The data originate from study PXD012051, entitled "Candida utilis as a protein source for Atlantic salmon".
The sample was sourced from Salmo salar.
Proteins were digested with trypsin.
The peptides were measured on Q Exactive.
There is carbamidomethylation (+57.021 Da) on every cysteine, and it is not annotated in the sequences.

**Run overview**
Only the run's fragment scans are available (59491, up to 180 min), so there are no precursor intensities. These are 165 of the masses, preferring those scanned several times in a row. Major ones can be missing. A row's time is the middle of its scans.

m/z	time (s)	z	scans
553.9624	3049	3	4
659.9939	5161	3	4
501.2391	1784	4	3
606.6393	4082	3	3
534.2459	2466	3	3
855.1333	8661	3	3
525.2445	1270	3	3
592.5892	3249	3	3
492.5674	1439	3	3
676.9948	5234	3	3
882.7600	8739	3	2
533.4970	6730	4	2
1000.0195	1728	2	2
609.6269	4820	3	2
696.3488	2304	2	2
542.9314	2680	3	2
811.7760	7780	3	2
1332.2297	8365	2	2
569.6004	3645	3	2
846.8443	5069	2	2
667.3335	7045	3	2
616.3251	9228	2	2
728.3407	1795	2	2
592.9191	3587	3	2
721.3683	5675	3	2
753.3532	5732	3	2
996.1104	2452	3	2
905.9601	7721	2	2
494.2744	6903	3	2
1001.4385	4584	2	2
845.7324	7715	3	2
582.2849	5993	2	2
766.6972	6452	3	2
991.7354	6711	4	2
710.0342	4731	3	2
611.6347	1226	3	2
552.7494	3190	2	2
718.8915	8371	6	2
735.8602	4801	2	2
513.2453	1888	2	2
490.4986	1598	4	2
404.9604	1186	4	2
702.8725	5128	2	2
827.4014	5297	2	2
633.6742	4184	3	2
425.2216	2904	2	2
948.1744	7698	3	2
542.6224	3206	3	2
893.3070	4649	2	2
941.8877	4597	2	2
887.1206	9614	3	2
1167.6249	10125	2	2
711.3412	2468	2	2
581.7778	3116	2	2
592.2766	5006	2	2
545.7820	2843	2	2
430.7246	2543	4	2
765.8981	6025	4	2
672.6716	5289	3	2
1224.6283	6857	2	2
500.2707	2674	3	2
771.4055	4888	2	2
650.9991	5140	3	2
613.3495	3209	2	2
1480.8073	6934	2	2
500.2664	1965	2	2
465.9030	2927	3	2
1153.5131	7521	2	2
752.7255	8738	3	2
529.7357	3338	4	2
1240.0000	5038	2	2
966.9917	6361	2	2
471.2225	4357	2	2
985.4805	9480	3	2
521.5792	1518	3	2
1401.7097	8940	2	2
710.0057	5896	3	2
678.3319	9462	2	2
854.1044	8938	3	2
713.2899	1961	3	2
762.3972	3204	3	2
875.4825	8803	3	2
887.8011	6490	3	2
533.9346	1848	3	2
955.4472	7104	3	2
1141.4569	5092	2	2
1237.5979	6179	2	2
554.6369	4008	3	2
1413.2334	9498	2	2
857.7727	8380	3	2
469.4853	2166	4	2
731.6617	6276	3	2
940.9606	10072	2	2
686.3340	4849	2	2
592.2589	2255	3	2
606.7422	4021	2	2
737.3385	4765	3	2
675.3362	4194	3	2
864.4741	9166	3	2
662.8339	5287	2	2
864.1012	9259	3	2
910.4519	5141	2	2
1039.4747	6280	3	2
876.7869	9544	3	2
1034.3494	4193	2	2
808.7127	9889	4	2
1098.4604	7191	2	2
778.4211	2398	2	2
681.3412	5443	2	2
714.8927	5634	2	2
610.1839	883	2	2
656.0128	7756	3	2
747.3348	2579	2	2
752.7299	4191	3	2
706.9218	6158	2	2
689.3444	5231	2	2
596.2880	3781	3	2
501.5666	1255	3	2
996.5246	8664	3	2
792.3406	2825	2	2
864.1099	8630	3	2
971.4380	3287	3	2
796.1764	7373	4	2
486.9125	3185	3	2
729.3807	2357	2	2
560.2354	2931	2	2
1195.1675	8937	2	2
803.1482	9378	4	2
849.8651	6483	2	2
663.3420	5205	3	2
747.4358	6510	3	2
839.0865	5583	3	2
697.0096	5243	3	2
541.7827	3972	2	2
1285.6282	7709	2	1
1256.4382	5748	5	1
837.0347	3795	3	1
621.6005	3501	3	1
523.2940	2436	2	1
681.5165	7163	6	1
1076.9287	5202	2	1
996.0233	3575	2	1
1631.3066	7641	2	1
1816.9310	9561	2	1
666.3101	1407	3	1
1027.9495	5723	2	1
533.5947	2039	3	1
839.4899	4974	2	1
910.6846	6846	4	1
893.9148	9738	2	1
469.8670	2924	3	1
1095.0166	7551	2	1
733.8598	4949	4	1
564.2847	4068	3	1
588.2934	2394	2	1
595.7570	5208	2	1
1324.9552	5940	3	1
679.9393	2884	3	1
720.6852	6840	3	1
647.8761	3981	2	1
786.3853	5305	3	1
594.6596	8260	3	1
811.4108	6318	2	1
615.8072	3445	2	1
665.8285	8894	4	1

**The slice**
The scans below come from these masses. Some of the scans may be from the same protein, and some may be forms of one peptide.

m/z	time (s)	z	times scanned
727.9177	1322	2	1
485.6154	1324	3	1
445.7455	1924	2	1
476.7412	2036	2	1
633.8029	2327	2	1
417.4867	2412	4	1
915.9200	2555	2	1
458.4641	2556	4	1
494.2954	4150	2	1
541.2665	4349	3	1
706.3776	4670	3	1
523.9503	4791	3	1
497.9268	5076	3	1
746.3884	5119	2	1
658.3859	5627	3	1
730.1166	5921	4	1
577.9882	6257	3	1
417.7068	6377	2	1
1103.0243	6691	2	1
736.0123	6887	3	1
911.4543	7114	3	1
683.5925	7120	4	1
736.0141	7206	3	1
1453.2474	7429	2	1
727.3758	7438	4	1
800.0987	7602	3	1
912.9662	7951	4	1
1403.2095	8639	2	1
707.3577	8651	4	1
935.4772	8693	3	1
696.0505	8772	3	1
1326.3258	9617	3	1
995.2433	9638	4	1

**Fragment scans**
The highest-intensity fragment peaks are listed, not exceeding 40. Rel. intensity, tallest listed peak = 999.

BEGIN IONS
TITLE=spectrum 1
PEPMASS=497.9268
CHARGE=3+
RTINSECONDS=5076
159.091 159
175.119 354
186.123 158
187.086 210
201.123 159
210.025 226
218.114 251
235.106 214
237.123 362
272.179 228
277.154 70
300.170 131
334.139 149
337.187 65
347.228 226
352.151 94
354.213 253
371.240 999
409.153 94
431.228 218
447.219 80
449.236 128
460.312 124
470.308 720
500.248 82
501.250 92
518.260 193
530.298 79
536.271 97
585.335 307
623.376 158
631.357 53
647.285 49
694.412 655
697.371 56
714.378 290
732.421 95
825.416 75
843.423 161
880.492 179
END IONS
Top candidate: TYSLAIEEDVPVR (almost certain, 99%)
Ions assigned: {"y1": 175.119, "y3": 371.240, "y3^2": 186.123, "y4": 470.308, "y5": 585.335, "y6": 714.378, "y7": 843.423, "b3": 352.151, "b5": 536.271, "y3-NH3": 354.213, "y7-H2O": 825.416, "b3-H2O": 334.139, "b4-H2O": 447.219, "b5-H2O": 518.260, "a2": 237.123, "int. SL": 201.123}
Probable second peptide in the scan: LWAYLTVK, charge 2, m/z 497.29; its peaks: b2 300.170, y3 347.228, y4 460.312, y5 623.376, y6 694.412, y7 880.492

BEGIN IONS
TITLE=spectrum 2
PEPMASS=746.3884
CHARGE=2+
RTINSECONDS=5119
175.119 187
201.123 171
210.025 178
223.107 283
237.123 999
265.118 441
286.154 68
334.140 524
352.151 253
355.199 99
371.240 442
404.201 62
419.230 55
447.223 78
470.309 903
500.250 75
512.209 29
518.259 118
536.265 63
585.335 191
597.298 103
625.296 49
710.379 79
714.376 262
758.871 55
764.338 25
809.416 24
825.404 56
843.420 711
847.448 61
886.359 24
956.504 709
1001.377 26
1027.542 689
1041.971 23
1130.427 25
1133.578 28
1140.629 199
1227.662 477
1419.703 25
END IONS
The same neutral mass as scan 1, in a different charge state. The peaks in common include that scan's b3, y1, y3, y4, y5, y6 and y7.
Top candidate: TYSLAIEEDVPVR (almost certain, 99%)
Ions assigned: {"y1": 175.119, "y3": 371.240, "y4": 470.309, "y5": 585.335, "y6": 714.376, "y7": 843.420, "y8": 956.504, "y9": 1027.542, "y10": 1140.629, "y11": 1227.662, "b2": 265.118, "b3": 352.151, "y7-H2O": 825.404, "b3-H2O": 334.140, "b4-H2O": 447.223, "b5-H2O": 518.259, "a2": 237.123, "int. SL": 201.123}

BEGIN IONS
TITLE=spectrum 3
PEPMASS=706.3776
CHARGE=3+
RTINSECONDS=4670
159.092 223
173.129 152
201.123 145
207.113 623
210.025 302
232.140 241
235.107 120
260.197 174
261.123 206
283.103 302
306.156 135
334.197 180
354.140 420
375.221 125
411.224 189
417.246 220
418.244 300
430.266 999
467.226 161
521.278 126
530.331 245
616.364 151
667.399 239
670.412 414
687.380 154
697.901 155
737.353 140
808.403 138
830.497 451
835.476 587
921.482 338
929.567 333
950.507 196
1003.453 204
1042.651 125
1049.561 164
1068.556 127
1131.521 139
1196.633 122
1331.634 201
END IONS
Top candidate: SFGGAKPYIFVDPAHIAQAK (highly likely, 90%)
Ions assigned: {"y4": 417.246, "y5": 530.331, "y6": 667.399, "y6^2": 334.197, "y8": 835.476, "y8^2": 418.244, "y9": 950.507, "y10": 1049.561, "y11": 1196.633, "b2": 235.107, "b8": 808.403, "b9": 921.482, "b10": 1068.556, "y2-NH3": 201.123, "a2": 207.113, "int. PAH": 306.156, "int. PYIF": 521.278}

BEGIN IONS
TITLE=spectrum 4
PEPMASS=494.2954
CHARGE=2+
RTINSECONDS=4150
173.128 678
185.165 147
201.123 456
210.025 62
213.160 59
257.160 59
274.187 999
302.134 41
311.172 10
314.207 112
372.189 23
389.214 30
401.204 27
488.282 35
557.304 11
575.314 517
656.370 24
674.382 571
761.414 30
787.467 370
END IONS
Top candidate: SLIVSVDVR (almost certain, 99%)
Ions assigned: {"y2": 274.187, "y3": 389.214, "y4": 488.282, "y5": 575.314, "y6": 674.382, "y7": 787.467, "b2": 201.123, "b3": 314.207, "y2-NH3": 257.160, "y3-NH3": 372.189, "y5-H2O": 557.304, "y6-H2O": 656.370, "a2": 173.128, "int. IV-CO": 185.165, "int. IV": 213.160, "int. SVD": 302.134, "int. VSVD": 401.204}

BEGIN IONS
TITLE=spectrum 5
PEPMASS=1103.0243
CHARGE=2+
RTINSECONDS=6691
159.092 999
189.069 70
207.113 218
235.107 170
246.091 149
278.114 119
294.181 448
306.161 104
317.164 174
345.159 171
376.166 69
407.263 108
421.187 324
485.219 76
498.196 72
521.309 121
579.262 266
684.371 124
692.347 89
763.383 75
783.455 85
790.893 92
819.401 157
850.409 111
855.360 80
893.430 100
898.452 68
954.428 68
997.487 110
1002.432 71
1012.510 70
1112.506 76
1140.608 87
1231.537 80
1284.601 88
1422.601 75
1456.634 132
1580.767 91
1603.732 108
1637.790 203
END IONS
Top candidate: SFWFGPNNDKNDVYNIFK (almost certain, 99%)
Ions assigned: {"y2": 294.181, "y3": 407.263, "y4": 521.309, "y5": 684.371, "y8": 1012.510, "y9": 1140.608, "y13": 1580.767, "y13^2": 790.893, "y14": 1637.790, "y14^2": 819.401, "b2": 235.107, "b3": 421.187, "b12": 1422.601, "a2": 207.113, "int. YN": 278.114, "imm(W)": 159.092}
Probable second peptide in the scan: GMGVVSAFGDTADFSAISEDTK, charge 2, m/z 1103.00; its peaks: b2 189.069, b3 246.091, b4 345.159, y5 579.262, y6 692.347, y7 763.383, y8 850.409, y9 997.487, y10 1112.506, y12 1284.601, y14 1456.634

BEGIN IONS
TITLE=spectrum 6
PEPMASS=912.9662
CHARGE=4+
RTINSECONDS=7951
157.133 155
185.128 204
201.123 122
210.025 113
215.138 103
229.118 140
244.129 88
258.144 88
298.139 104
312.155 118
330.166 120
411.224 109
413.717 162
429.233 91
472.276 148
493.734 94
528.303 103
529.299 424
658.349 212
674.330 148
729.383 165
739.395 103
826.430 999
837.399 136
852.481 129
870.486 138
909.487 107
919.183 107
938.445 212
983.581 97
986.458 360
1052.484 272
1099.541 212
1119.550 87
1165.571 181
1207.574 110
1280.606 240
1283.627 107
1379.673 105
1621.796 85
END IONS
Top candidate: IDTVVQTLLVEAEGTQETVSHNALLCPAEGPVEK isolated at M+1 (more likely than not, 80%); alternatively IDTVVQTLLVEAEGTQ(deam)ETVSHNALLCPAEGPVEK (less likely, 5%)
Ions assigned for the first candidate: {"y4": 472.276, "y5": 529.299, "y6": 658.349, "y7": 729.383, "y8": 826.430, "y8^2": 413.717, "y9": 986.458, "y9^2": 493.734, "y10": 1099.541, "y15": 1621.796, "y24^2": 1283.627, "b2": 229.118, "b3": 330.166, "b4": 429.233, "b5": 528.303, "b8": 870.486, "b9": 983.581, "y2-H2O": 258.144, "b3-H2O": 312.155, "b4-H2O": 411.224, "b7-H2O": 739.395, "b8-H2O": 852.481, "a2": 201.123, "int. AL-CO": 157.133, "int. AL": 185.128, "int. TL": 215.138, "int. PAE": 298.139}

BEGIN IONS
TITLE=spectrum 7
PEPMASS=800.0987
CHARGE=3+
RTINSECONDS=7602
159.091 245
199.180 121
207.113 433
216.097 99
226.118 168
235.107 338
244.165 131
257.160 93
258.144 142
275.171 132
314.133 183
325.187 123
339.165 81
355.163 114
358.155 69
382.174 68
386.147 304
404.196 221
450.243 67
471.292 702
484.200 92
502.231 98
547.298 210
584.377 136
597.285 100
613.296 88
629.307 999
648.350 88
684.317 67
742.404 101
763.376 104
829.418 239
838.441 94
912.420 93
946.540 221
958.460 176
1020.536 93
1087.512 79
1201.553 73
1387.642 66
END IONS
Top candidate: LLQPEQELSLDSVFSQLPVQK (highly likely, 90%)
Ions assigned: {"y2": 275.171, "y4": 471.292, "y5": 584.377, "y8": 946.540, "b7": 838.441, "y2-H2O": 257.160, "y2-NH3": 258.144, "b9-H2O": 1020.536, "a2": 199.180, "int. PVQ": 325.187, "int. QPE": 355.163, "int. PEQEL": 597.285, "int. PEQELS": 684.317}

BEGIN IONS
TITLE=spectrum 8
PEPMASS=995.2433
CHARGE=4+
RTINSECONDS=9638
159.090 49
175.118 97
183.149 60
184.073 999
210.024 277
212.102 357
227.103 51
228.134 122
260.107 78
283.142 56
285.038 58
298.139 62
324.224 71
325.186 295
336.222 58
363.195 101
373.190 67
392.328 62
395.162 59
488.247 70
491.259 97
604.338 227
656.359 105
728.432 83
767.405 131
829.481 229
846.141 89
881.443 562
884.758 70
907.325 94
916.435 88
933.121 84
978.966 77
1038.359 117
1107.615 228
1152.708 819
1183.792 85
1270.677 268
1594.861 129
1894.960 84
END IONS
Top candidate: NLDSLLQMPYGCGEQNMVLFAPNIYILNYLQSTR isolated at M+2 (more likely than not, 75%); alternatively NLDSLLQ(deam)MPYGCGEQNMVLFAPNIYILNYLQSTR isolated at M+1 (less likely, 5%)
Ions assigned for the first candidate: {"y1": 175.118, "y3": 363.195, "y4": 491.259, "y5": 604.338, "y6": 767.405, "y7": 881.443, "y9": 1107.615, "y10": 1270.677, "y13": 1594.861, "b2": 228.134, "b6": 656.359, "int. APN": 283.142, "int. PNI": 325.186, "int. LQM": 373.190, "int. PNIY": 488.247}

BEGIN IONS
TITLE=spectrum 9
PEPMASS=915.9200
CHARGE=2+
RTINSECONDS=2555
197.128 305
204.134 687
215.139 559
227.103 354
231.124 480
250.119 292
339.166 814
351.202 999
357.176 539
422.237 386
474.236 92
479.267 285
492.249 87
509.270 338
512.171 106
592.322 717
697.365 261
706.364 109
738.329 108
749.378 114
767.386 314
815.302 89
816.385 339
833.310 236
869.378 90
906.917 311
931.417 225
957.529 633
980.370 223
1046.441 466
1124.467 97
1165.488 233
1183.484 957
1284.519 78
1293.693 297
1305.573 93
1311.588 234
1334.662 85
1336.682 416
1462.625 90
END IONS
Top candidate: ELNYKHDDGSYSAFGK (almost certain, 99%)
Ions assigned: {"y2": 204.134, "y3": 351.202, "y4": 422.237, "y5": 509.270, "y8": 816.385, "y9": 931.417, "y10": 1046.441, "y11": 1183.484, "y12": 1311.588, "b3": 357.176, "y5-NH3": 492.249, "y11-H2O": 1165.488, "b3-H2O": 339.166, "b6-H2O": 767.386, "b13-H2O": 1462.625, "a2": 215.139, "precursor-H2O^2": 906.917}

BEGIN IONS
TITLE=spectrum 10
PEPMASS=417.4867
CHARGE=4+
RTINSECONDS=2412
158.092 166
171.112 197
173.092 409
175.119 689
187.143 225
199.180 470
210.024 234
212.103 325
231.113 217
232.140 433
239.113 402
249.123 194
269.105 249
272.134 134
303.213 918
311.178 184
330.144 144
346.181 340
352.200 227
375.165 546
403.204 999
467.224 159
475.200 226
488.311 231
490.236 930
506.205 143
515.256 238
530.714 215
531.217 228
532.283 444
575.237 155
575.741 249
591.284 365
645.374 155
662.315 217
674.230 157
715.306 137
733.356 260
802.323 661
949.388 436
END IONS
Top candidate: LITHLDKIAATSGGNR (highly likely, 90%)
Ions assigned: {"y1": 175.119, "y3": 346.181, "y4": 403.204, "y5": 490.236, "y6": 591.284, "y7": 662.315, "y8": 733.356, "y1-NH3": 158.092, "y2-NH3": 272.134, "a2": 199.180, "int. ITH": 352.200, "int. THLD": 467.224}

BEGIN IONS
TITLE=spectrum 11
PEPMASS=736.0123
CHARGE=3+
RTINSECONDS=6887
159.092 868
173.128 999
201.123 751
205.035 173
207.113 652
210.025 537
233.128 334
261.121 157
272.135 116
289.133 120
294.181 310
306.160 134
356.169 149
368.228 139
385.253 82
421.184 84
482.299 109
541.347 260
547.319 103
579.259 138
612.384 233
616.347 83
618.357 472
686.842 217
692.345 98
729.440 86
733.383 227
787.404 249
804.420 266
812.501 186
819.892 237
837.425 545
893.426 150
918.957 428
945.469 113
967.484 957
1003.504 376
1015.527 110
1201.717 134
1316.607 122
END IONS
Top candidate: SFWFGPNN(deam)DKNDVYNIFK (less likely, 15%); alternatively SFWFGPNNDKN(deam)DVYNIFK (less likely, 15%); alternatively SFWFGPNNDKNDVYN(deam)IFK (less likely, 10%); alternatively SFWFGPN(deam)NDKNDVYNIFK (less likely, 10%)
Ions assigned for the first candidate: {"y2": 294.181, "y14^2": 819.892, "y15^2": 893.426, "b3": 421.184, "a2": 207.113, "imm(W)": 159.092}

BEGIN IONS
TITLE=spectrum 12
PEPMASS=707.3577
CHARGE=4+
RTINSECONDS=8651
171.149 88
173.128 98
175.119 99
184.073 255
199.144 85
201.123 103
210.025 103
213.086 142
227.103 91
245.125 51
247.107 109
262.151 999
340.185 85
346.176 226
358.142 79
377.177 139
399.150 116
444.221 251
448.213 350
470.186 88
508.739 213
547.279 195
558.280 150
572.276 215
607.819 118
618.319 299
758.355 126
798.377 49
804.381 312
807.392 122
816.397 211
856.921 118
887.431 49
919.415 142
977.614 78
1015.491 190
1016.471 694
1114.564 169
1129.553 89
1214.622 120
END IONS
Top candidate: no confident match

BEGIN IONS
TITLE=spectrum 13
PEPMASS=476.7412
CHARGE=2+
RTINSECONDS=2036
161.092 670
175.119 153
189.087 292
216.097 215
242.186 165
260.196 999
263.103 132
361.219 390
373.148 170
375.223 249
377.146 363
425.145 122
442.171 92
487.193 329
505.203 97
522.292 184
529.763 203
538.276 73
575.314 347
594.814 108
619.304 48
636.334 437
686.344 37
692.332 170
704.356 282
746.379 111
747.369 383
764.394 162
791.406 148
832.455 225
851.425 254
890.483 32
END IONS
Top candidate: TSQNFDIK (almost certain, 99%)
Ions assigned: {"y2": 260.196, "y3": 375.223, "y4": 522.292, "y5": 636.334, "y6": 764.394, "y7": 851.425, "b2": 189.087, "y2-H2O": 242.186, "y5-NH3": 619.304, "y6-H2O": 746.379, "y6-NH3": 747.369, "a2": 161.092, "int. SQ": 216.097, "int. FD": 263.103, "int. NFD": 377.146, "int. QNFD": 505.203}

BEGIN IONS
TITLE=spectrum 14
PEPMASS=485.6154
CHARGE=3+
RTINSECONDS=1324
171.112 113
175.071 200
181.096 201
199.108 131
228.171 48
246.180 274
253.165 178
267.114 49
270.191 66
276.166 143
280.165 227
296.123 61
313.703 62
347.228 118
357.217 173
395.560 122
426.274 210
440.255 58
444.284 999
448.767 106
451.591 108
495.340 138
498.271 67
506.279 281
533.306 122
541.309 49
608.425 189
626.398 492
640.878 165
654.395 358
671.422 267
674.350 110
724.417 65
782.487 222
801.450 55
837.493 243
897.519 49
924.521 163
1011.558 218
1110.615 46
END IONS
Top candidate: SSLRPLKNDPTVK (almost certain, 99%)
Ions assigned: {"y2": 246.180, "y3": 347.228, "y4": 444.284, "y7": 801.450, "y11^2": 640.878, "b2": 175.071, "b5": 541.309, "b6": 654.395, "b7": 782.487, "b8^2": 448.767, "b9": 1011.558, "b9^2": 506.279, "y2-H2O": 228.171, "y4-H2O": 426.274, "y8-NH3": 897.519, "b8-NH3^2": 440.255, "a6": 626.398, "int. PT-CO": 171.112, "int. PT-H2O": 181.096, "int. PT": 199.108, "int. LR": 270.191, "int. RPLK": 495.340}

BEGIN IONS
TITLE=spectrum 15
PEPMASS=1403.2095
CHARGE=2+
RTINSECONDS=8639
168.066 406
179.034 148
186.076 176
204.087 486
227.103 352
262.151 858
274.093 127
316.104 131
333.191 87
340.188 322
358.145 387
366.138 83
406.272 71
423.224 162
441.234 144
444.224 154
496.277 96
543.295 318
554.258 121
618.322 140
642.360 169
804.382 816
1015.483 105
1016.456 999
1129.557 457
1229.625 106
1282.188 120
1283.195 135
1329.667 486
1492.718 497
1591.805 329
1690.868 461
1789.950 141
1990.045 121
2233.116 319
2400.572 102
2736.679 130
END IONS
Top candidate: MPELTPFAQVVVYTVLPDGEAVADSR isolated at M+1 (highly likely, 85%)
Ions assigned: {"y2": 262.151, "y6": 618.322, "y8": 804.382, "y10": 1016.456, "y11": 1129.557, "y13": 1329.667, "y14": 1492.718, "y15": 1591.805, "y16": 1690.868, "y17": 1789.950, "y21": 2233.116, "b3": 358.145, "b9": 1015.483, "b5-H2O": 554.258, "int. PE": 227.103, "int. PEL": 340.188, "int. PELT": 441.234, "int. PFAQ": 444.224, "int. PFAQV": 543.295, "int. PFAQVV": 642.360}

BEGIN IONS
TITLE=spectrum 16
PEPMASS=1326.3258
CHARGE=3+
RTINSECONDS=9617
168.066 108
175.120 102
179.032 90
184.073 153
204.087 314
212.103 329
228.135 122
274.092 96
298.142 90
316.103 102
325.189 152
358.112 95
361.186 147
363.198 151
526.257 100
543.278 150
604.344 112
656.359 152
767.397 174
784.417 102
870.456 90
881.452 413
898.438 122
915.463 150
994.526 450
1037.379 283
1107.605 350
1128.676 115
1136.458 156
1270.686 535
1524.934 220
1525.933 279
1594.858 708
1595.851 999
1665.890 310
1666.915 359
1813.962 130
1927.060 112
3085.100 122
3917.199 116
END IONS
Top candidate: NLDSLLQMPYGCGEQNMVLFAPNIYILNYLQSTR isolated at M+1 (more likely than not, 80%)
Ions assigned: {"y1": 175.120, "y3": 363.198, "y5": 604.344, "y6": 767.397, "y7": 881.452, "y8": 994.526, "y9": 1107.605, "y10": 1270.686, "y13": 1594.858, "y14": 1665.890, "b2": 228.135, "b5": 543.278, "b6": 656.359, "b7": 784.417, "b8": 915.463, "b5-NH3": 526.257, "b8-NH3": 898.438, "int. PN": 212.103, "int. PNI": 325.189, "y13 isotope": 1595.851}

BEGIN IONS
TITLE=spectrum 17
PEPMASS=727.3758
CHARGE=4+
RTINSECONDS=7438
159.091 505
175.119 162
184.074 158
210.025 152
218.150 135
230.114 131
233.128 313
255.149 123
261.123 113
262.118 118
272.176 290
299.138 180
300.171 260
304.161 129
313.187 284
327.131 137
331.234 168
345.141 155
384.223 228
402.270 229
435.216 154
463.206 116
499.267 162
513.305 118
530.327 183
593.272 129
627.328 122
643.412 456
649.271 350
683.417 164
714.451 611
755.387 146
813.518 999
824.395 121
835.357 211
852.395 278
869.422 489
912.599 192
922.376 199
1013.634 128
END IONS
Top candidate: WLAQQQNPYGGFASTQDTVVALQALAK isolated at M+1 (highly likely, 95%)
Ions assigned: {"y2": 218.150, "y3": 331.234, "y4": 402.270, "y5": 530.327, "y6": 643.412, "y7": 714.451, "y8": 813.518, "y10": 1013.634, "b2": 300.171, "b4": 499.267, "b5": 627.328, "b6": 755.387, "b7": 869.422, "y5-NH3": 513.305, "b7-NH3": 852.395, "a2": 272.176, "int. TQ": 230.114, "int. PY-CO": 233.128, "int. PY": 261.123, "int. GGF": 262.118, "int. LAQ": 313.187, "int. TQD-H2O": 327.131, "int. TQD": 345.141, "int. ALQA": 384.223, "int. PYGGFA": 593.272, "imm(W)": 159.091}

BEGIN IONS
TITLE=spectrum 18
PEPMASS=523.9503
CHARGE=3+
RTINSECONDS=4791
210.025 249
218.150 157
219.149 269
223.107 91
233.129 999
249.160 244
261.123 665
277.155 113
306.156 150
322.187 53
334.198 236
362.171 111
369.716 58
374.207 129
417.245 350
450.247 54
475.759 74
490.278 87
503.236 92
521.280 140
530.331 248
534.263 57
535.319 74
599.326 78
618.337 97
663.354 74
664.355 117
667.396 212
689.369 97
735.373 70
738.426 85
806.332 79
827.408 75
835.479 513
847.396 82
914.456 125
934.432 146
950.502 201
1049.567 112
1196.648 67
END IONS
Relative to scan 3, the neutral mass is about 547.28 Da lighter. The peaks in common include that scan's y4, y5, y6, y6^2, y8, y9, y10 and y11. Shifted by that mass: that scan's b8 to 261.123 (b2 here), b9 to 374.207 (b3 here), b10 to 521.280 (b4 here).
Top candidate: PYIFVDPAHIAQAK (almost certain, 99%)
Ions assigned: {"y2": 218.150, "y4": 417.245, "y5": 530.331, "y6": 667.396, "y6^2": 334.198, "y7": 738.426, "y7^2": 369.716, "y8": 835.479, "y9": 950.502, "y9^2": 475.759, "y10": 1049.567, "y11": 1196.648, "b2": 261.123, "b3": 374.207, "b4": 521.280, "b6": 735.373, "a2": 233.129, "int. YI-CO": 249.160, "int. YI": 277.155, "int. PAH": 306.156, "int. AHI": 322.187, "int. FVD": 362.171, "int. HIAQ": 450.247, "int. PAHIA": 490.278, "int. PAHIAQ": 618.337}

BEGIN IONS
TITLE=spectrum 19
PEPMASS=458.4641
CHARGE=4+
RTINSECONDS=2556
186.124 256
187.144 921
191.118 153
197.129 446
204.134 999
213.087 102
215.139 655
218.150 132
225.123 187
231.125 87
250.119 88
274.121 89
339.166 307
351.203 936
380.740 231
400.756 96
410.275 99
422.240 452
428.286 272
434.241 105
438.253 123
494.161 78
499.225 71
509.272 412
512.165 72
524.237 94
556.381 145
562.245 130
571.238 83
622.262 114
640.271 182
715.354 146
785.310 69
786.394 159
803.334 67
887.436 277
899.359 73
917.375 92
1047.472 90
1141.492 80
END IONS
Same neutral mass as scan 9, in a different charge state and at about the same time. The peaks in common include scan 9's y2, y3, y4 and y5.
Top candidate: ELNYKHDDGSYSAFGK (highly likely, 90%)
Ions assigned: {"y2": 204.134, "y3": 351.203, "y4": 422.240, "y5": 509.272, "b15^3": 562.245, "y2-H2O": 186.124, "b2-H2O": 225.123, "b3-H2O": 339.166, "b8-H2O^2": 499.225, "b10-H2O": 1141.492, "a2": 215.139}
Probable second peptide in the scan: TIICTASGHWTK, charge 3, m/z 458.90; its peaks: y3 434.241, y6 715.354, y7 786.394, y8 887.436, y9 1047.472

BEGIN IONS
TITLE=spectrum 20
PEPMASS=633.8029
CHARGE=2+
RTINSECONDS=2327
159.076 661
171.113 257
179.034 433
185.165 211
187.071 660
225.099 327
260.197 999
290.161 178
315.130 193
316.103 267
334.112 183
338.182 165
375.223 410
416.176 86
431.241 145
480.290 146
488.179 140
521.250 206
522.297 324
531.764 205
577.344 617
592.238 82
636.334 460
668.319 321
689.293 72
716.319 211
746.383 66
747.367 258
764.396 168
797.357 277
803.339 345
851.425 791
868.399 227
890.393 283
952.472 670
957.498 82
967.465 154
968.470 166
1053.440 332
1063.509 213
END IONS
Compared with scan 13, this peptide measures about 314.12 Da heavier. Recurring here: that scan's y2, y3, y4, y5, y6 and y7.
Top candidate: GEQTSQNFDIK (almost certain, 99%)
Ions assigned: {"y2": 260.197, "y3": 375.223, "y4": 522.297, "y5": 636.334, "y6": 764.396, "y7": 851.425, "y8": 952.472, "b2": 187.071, "b3": 315.130, "b4": 416.176, "y6-H2O": 746.383, "y6-NH3": 747.367, "y9-NH3": 1063.509, "y9-H2O^2": 531.764, "a2": 159.076}

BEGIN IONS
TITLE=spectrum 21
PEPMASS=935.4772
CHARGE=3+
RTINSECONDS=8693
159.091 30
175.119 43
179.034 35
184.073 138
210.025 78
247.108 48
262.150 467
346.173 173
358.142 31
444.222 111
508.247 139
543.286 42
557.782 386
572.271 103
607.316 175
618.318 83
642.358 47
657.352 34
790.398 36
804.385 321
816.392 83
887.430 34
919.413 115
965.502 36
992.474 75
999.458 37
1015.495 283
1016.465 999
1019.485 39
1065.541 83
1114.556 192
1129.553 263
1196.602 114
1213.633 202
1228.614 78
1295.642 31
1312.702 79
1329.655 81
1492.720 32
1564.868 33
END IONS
Top candidate: MPELTPFAQVVVYTVLPDGEAVADSR (almost certain, 98%)
Ions assigned: {"y1": 175.119, "y2": 262.150, "y6": 618.318, "y8": 804.385, "y9": 919.413, "y10": 1016.465, "y11": 1129.553, "y12": 1228.614, "y13": 1329.655, "y14": 1492.720, "b3": 358.142, "b5": 572.271, "b7": 816.392, "b8": 887.430, "b9": 1015.495, "b10": 1114.556, "b11": 1213.633, "b12": 1312.702, "b11-NH3": 1196.602, "int. TPF": 346.173, "int. PFAQ": 444.222, "int. PFAQVV": 642.358}

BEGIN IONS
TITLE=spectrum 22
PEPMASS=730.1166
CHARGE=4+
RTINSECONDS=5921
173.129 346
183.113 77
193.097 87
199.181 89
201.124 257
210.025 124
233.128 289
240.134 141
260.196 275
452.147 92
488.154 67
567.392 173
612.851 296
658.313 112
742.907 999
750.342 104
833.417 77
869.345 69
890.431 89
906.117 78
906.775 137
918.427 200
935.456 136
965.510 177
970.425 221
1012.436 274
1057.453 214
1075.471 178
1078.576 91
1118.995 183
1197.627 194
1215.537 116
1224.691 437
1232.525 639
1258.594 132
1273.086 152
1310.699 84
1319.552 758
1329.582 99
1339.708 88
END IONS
Top candidate: LSGYSYRVEDFDPYPCRPFPPIIK isolated at M+1 (about even, 60%)
Ions assigned: {"y2": 260.196, "y5": 567.392, "y10": 1224.691, "y10^2": 612.851, "y12^2": 742.907, "y22^3": 906.117, "b2": 201.124, "b2-H2O": 183.113, "b3-H2O": 240.134, "b20-NH3^2": 1215.537, "a2": 173.129, "int. PCRPF": 658.313}

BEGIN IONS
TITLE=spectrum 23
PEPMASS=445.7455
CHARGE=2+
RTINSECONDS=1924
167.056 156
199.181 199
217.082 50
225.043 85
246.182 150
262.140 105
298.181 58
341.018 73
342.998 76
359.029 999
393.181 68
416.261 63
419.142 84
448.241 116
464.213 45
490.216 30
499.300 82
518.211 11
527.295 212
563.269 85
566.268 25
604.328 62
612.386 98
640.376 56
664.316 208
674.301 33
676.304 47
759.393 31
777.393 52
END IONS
Top candidate: ILTN(deam)SDVK (almost certain, 99%)
Ions assigned: {"y2": 246.182, "y4": 448.241, "y5": 563.269, "y6": 664.316, "y7-H2O": 759.393, "a2": 199.181, "int. TN(deam)SD": 419.142}

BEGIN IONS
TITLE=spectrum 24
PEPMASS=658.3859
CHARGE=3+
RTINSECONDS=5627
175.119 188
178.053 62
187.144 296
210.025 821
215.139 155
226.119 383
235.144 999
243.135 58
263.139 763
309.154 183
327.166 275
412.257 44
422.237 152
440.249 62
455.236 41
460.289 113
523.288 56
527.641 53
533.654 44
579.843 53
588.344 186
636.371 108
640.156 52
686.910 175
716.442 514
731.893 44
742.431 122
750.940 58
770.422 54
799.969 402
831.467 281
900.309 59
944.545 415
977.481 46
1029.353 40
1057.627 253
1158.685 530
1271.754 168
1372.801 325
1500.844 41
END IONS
Top candidate: VYLPQTITILDKQATLR (almost certain, 99%)
Ions assigned: {"y1": 175.119, "y4": 460.289, "y5": 588.344, "y6": 716.442, "y7": 831.467, "y8": 944.545, "y9": 1057.627, "y10": 1158.685, "y10^2": 579.843, "y11": 1271.754, "y12": 1372.801, "y12^2": 686.910, "y13^2": 750.940, "b2": 263.139, "y13-NH3^2": 742.431, "a2": 235.144, "int. TI-CO": 187.144, "int. TI": 215.139, "int. PQ": 226.119, "int. PQT-H2O": 309.154, "int. PQT": 327.166, "int. LPQT": 440.249}

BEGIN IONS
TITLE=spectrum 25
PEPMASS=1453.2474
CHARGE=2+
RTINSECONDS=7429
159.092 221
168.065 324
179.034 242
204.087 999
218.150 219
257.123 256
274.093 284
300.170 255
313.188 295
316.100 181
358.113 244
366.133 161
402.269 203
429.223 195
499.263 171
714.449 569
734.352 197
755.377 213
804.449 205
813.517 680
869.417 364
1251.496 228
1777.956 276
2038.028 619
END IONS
Top candidate: WLAQQQNPYGGFASTQDTVVALQALAK (highly likely, 90%)
Ions assigned: {"y2": 218.150, "y4": 402.269, "y7": 714.449, "y8": 813.517, "b2": 300.170, "b4": 499.263, "b6": 755.377, "b7": 869.417, "int. LAQ": 313.188, "imm(W)": 159.092}

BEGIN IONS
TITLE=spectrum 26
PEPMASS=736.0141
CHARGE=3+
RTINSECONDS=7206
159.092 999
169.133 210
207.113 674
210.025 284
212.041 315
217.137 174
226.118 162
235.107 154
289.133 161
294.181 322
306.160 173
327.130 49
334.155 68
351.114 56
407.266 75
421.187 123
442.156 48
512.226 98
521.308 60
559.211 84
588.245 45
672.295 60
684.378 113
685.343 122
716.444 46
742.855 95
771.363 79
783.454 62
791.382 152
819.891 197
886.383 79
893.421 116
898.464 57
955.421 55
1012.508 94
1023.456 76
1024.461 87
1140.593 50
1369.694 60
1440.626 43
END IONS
Relative to scan 5, the neutral mass is about 0.99 Da heavier. Recurring here: that scan's b2, b3, y2, y3, y4, y5, y8 and y9. Shifted by that mass, divided by the ion's charge: that scan's y13^2 to 791.382, y14^2 to 819.891.
Top candidate: SFWFGPN(deam)NDKNDVYNIFK (highly likely, 95%)
Ions assigned: {"y2": 294.181, "y3": 407.266, "y4": 521.308, "y5": 684.378, "y7": 898.464, "y8": 1012.508, "y9": 1140.593, "y11^2": 685.343, "y12^2": 742.855, "y13^2": 791.382, "y14^2": 819.891, "y15^2": 893.421, "b2": 235.107, "b3": 421.187, "a2": 207.113, "int. FW-CO": 306.160, "int. PN(deam)N": 327.130, "int. FW": 334.155, "int. PN(deam)ND": 442.156, "imm(W)": 159.092}

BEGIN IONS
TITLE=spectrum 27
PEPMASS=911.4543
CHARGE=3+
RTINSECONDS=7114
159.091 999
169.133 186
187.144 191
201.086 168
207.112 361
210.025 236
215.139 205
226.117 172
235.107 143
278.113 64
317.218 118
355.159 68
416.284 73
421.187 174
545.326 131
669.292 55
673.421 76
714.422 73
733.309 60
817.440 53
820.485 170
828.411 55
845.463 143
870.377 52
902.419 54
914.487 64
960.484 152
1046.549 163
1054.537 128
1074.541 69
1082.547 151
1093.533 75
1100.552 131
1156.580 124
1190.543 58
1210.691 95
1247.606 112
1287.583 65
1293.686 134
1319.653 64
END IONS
Top candidate: SFWFGPNNDKNDVYNIFKEVGIK isolated at M+1 (less likely, 25%); alternatively SFWFGPNNDKN(deam)DVYNIFKEVGIK (less likely, 25%); alternatively SFWFGPNN(deam)DKNDVYNIFKEVGIK (less likely, 20%); alternatively SFWFGPN(deam)NDKNDVYNIFKEVGIK (less likely, 20%)
Ions assigned for the first candidate: {"y3": 317.218, "y4": 416.284, "y5": 545.326, "y6": 673.421, "y7": 820.485, "y10": 1210.691, "y19^2": 1082.547, "b2": 235.107, "b3": 421.187, "a2": 207.112, "int. YN": 278.113, "imm(W)": 159.091}

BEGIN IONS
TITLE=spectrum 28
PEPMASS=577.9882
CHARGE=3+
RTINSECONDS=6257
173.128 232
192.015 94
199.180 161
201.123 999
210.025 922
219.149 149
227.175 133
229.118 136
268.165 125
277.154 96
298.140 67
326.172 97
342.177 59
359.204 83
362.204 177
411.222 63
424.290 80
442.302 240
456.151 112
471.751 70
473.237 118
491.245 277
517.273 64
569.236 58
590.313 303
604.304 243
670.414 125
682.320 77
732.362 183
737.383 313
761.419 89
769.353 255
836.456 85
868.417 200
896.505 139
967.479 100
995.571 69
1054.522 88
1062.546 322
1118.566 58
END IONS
Top candidate: DISLKLPEVFVEGSAK (highly likely, 90%)
Ions assigned: {"y4": 362.204, "y5": 491.245, "y6": 590.313, "y7": 737.383, "y8": 836.456, "y10": 1062.546, "b2": 229.118, "b6": 670.414, "b8": 896.505, "b9": 995.571, "y5-H2O": 473.237, "b3-H2O": 298.140, "b4-H2O": 411.222, "a2": 201.123, "int. PEV": 326.172, "int. ISLK": 442.302}

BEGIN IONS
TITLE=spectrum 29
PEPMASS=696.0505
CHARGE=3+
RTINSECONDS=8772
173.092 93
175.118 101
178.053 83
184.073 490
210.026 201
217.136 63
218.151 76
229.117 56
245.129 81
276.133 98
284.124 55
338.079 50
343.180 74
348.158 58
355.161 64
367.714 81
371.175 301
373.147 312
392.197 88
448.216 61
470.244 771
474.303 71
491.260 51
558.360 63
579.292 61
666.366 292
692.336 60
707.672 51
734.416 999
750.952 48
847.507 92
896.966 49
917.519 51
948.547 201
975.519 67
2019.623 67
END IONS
Top candidate: TAFQPFFVSLTLPYSVIR (highly likely, 90%)
Ions assigned: {"y1": 175.118, "y4": 474.303, "y6": 734.416, "y6^2": 367.714, "y7": 847.507, "y8": 948.547, "b2": 173.092, "b4": 448.216, "b6": 692.336, "int. PFF": 392.197, "int. PFFV": 491.260}

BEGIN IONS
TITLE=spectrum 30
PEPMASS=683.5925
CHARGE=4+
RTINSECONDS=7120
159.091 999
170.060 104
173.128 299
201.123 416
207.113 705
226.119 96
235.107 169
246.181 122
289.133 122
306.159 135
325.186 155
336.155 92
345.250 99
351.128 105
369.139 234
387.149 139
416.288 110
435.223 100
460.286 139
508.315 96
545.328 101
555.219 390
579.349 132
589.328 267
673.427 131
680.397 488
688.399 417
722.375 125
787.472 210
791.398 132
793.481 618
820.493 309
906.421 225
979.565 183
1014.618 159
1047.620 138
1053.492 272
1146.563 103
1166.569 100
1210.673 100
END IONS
Relative to scan 5, the neutral mass is about 526.31 Da heavier. The peaks in common include that scan's b2. Shifted by that mass: scan 5's y2 to 820.493 (y7 here), y4 to 1047.620 (y9 here), y5 to 1210.673 (y10 here).
Top candidate: SFWFGPNNDKNDVYNIFKEVGIK (highly likely, 90%)
Ions assigned: {"y4": 416.288, "y5": 545.328, "y6": 673.427, "y7": 820.493, "y9": 1047.620, "y10": 1210.673, "b2": 235.107, "a2": 207.113, "imm(W)": 159.091}
Probable second peptide in the scan: SLLFDMAAEIEK, charge 2, m/z 683.85; its peaks: b2 201.123, y7 791.398, y8 906.421, y9 1053.492, y10 1166.569

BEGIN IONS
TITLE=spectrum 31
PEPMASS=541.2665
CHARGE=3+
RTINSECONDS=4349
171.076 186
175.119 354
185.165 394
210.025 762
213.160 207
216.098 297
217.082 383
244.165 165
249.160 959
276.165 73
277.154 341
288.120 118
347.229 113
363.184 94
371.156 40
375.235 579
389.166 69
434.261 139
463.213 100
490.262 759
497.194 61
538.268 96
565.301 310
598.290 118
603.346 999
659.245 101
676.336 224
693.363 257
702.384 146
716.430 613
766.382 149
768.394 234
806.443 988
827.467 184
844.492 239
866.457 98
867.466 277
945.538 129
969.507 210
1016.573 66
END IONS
Top candidate: TDATGCATQIIDVTR (almost certain, 99%)
Ions assigned: {"y1": 175.119, "y2": 276.165, "y3": 375.235, "y4": 490.262, "y5": 603.346, "y6": 716.430, "y7": 844.492, "y8": 945.538, "y9": 1016.573, "b2": 217.082, "b3": 288.120, "b4": 389.166, "y7-NH3": 827.467, "b4-H2O": 371.156, "b7-H2O": 659.245}

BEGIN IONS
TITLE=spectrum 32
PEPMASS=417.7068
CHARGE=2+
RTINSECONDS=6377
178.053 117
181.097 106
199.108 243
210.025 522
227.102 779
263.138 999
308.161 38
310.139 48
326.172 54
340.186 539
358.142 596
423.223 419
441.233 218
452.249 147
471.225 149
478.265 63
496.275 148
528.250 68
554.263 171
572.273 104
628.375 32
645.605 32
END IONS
Top candidate: MPELTPF (highly likely, 85%)
Ions assigned: {"y2": 263.138, "b3": 358.142, "b4": 471.225, "b5": 572.273, "b5-H2O": 554.263, "int. PEL": 340.186, "int. PELT": 441.233}

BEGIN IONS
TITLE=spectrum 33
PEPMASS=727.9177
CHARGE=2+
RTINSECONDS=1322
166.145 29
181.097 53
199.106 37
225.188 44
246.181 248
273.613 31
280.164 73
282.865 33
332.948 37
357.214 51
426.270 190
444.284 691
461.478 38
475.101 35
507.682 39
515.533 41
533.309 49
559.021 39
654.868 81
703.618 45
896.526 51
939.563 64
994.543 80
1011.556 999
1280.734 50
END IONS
Same neutral mass as scan 14, in a different charge state and at about the same time. Recurring here: scan 14's b9, y2 and y4.
Top candidate: SSLRPLKNDPTVK (highly likely, 90%)
Ions assigned: {"y2": 246.181, "y4": 444.284, "b8": 896.526, "b9": 1011.556, "b12^2": 654.868, "y4-H2O": 426.270, "b9-NH3": 994.543, "int. PT-H2O": 181.097, "int. PT": 199.106}

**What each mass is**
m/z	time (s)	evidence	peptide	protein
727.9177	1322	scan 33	SSLRPLKNDPTVK	Alpha-2-macroglobulin isoform X1 (A0ABM3FAX4)
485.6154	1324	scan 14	SSLRPLKNDPTVK	Alpha-2-macroglobulin isoform X1 (A0ABM3FAX4)
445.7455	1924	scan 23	ILTN(deam)SDVK	Alpha-2-macroglobulin isoform X1 (A0ABM3FAX4)
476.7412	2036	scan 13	TSQNFDIK	Alpha-2-macroglobulin isoform X1 (A0ABM3FAX4)
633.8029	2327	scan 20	GEQTSQNFDIK	Alpha-2-macroglobulin isoform X1 (A0ABM3FAX4)
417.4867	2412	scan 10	LITHLDKIAATSGGNR	Alpha-2-macroglobulin isoform X1 (A0ABM3FAX4)
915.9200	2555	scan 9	ELNYKHDDGSYSAFGK	Alpha-2-macroglobulin isoform X1 (A0ABM3FAX4)
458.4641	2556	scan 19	ELNYKHDDGSYSAFGK	Alpha-2-macroglobulin isoform X1 (A0ABM3FAX4)
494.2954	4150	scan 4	SLIVSVDVR	Alpha-2-macroglobulin isoform X1 (A0ABM3FAX4)
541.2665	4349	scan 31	TDATGCATQIIDVTR	Alpha-2-macroglobulin isoform X1 (A0ABM3FAX4)
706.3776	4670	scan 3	SFGGAKPYIFVDPAHIAQAK	Alpha-2-macroglobulin isoform X1 (A0ABM3FAX4)
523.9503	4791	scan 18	PYIFVDPAHIAQAK	Alpha-2-macroglobulin isoform X1 (A0ABM3FAX4)
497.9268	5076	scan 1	TYSLAIEEDVPVR	Alpha-2-macroglobulin isoform X1 (A0ABM3FAX4)
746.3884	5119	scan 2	TYSLAIEEDVPVR	Alpha-2-macroglobulin isoform X1 (A0ABM3FAX4)
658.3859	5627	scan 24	VYLPQTITILDKQATLR	Alpha-2-macroglobulin isoform X1 (A0ABM3FAX4)
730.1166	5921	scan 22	LSGYSYRVEDFDPYPCRPFPPIIK isolated at M+1 (uncertain)	Alpha-2-macroglobulin isoform X1 (A0ABM3FAX4), if the peptide is right
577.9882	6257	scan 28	DISLKLPEVFVEGSAK	Alpha-2-macroglobulin isoform X1 (A0ABM3FAX4)
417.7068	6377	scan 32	MPELTPF	Alpha-2-macroglobulin isoform X1 (A0ABM3FAX4)
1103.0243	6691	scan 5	SFWFGPNNDKNDVYNIFK	Alpha-2-macroglobulin isoform X1 (A0ABM3FAX4)
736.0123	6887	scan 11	SFWFGPNN(deam)DKNDVYNIFK (only a guess)	Alpha-2-macroglobulin isoform X1 (A0ABM3FAX4), if the peptide is right
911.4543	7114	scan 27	SFWFGPNNDKNDVYNIFKEVGIK isolated at M+1 (uncertain)	Alpha-2-macroglobulin isoform X1 (A0ABM3FAX4)
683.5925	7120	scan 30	SFWFGPNNDKNDVYNIFKEVGIK	Alpha-2-macroglobulin isoform X1 (A0ABM3FAX4)
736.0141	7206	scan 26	SFWFGPN(deam)NDKNDVYNIFK	Alpha-2-macroglobulin isoform X1 (A0ABM3FAX4)
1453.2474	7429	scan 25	WLAQQQNPYGGFASTQDTVVALQALAK	Alpha-2-macroglobulin isoform X1 (A0ABM3FAX4)
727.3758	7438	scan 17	WLAQQQNPYGGFASTQDTVVALQALAK isolated at M+1	Alpha-2-macroglobulin isoform X1 (A0ABM3FAX4)
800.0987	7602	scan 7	LLQPEQELSLDSVFSQLPVQK	Alpha-2-macroglobulin isoform X1 (A0ABM3FAX4)
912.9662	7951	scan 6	IDTVVQTLLVEAEGTQETVSHNALLCPAEGPVEK isolated at M+1 (uncertain)	Alpha-2-macroglobulin isoform X1 (A0ABM3FAX4)
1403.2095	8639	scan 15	MPELTPFAQVVVYTVLPDGEAVADSR isolated at M+1	Alpha-2-macroglobulin isoform X1 (A0ABM3FAX4)
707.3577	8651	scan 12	no label	-
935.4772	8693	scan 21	MPELTPFAQVVVYTVLPDGEAVADSR	Alpha-2-macroglobulin isoform X1 (A0ABM3FAX4)
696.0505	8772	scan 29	TAFQPFFVSLTLPYSVIR	Alpha-2-macroglobulin isoform X1 (A0ABM3FAX4)
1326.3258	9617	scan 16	NLDSLLQMPYGCGEQNMVLFAPNIYILNYLQSTR isolated at M+1 (uncertain)	Alpha-2-macroglobulin isoform X1 (A0ABM3FAX4), if the peptide is right
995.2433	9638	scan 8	NLDSLLQMPYGCGEQNMVLFAPNIYILNYLQSTR isolated at M+2 (uncertain)	Alpha-2-macroglobulin isoform X1 (A0ABM3FAX4)

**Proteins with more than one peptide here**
- Scans 1, 2, 3, 4, 5, 6, 7, 8, 9, 10, 13, 14, 15, 17, 18, 19, 20, 21, 23, 24, 25, 26, 27, 28, 29, 30, 31, 32 and 33: 22 peptides of Alpha-2-macroglobulin isoform X1 (LOC106612540, A0ABM3FAX4). These scans cover residues 216-226, 237-253, 296-310, 538-563, 613-633, 686-716, 826-843, 935-984, 1000-1033, 1054-1069, 1085-1104, 1198-1213, 1260-1286, 1379-1387, 1413-1425 and 1448-1460 of its 1496 residues. Scans 11, 16 and 22 may belong here too.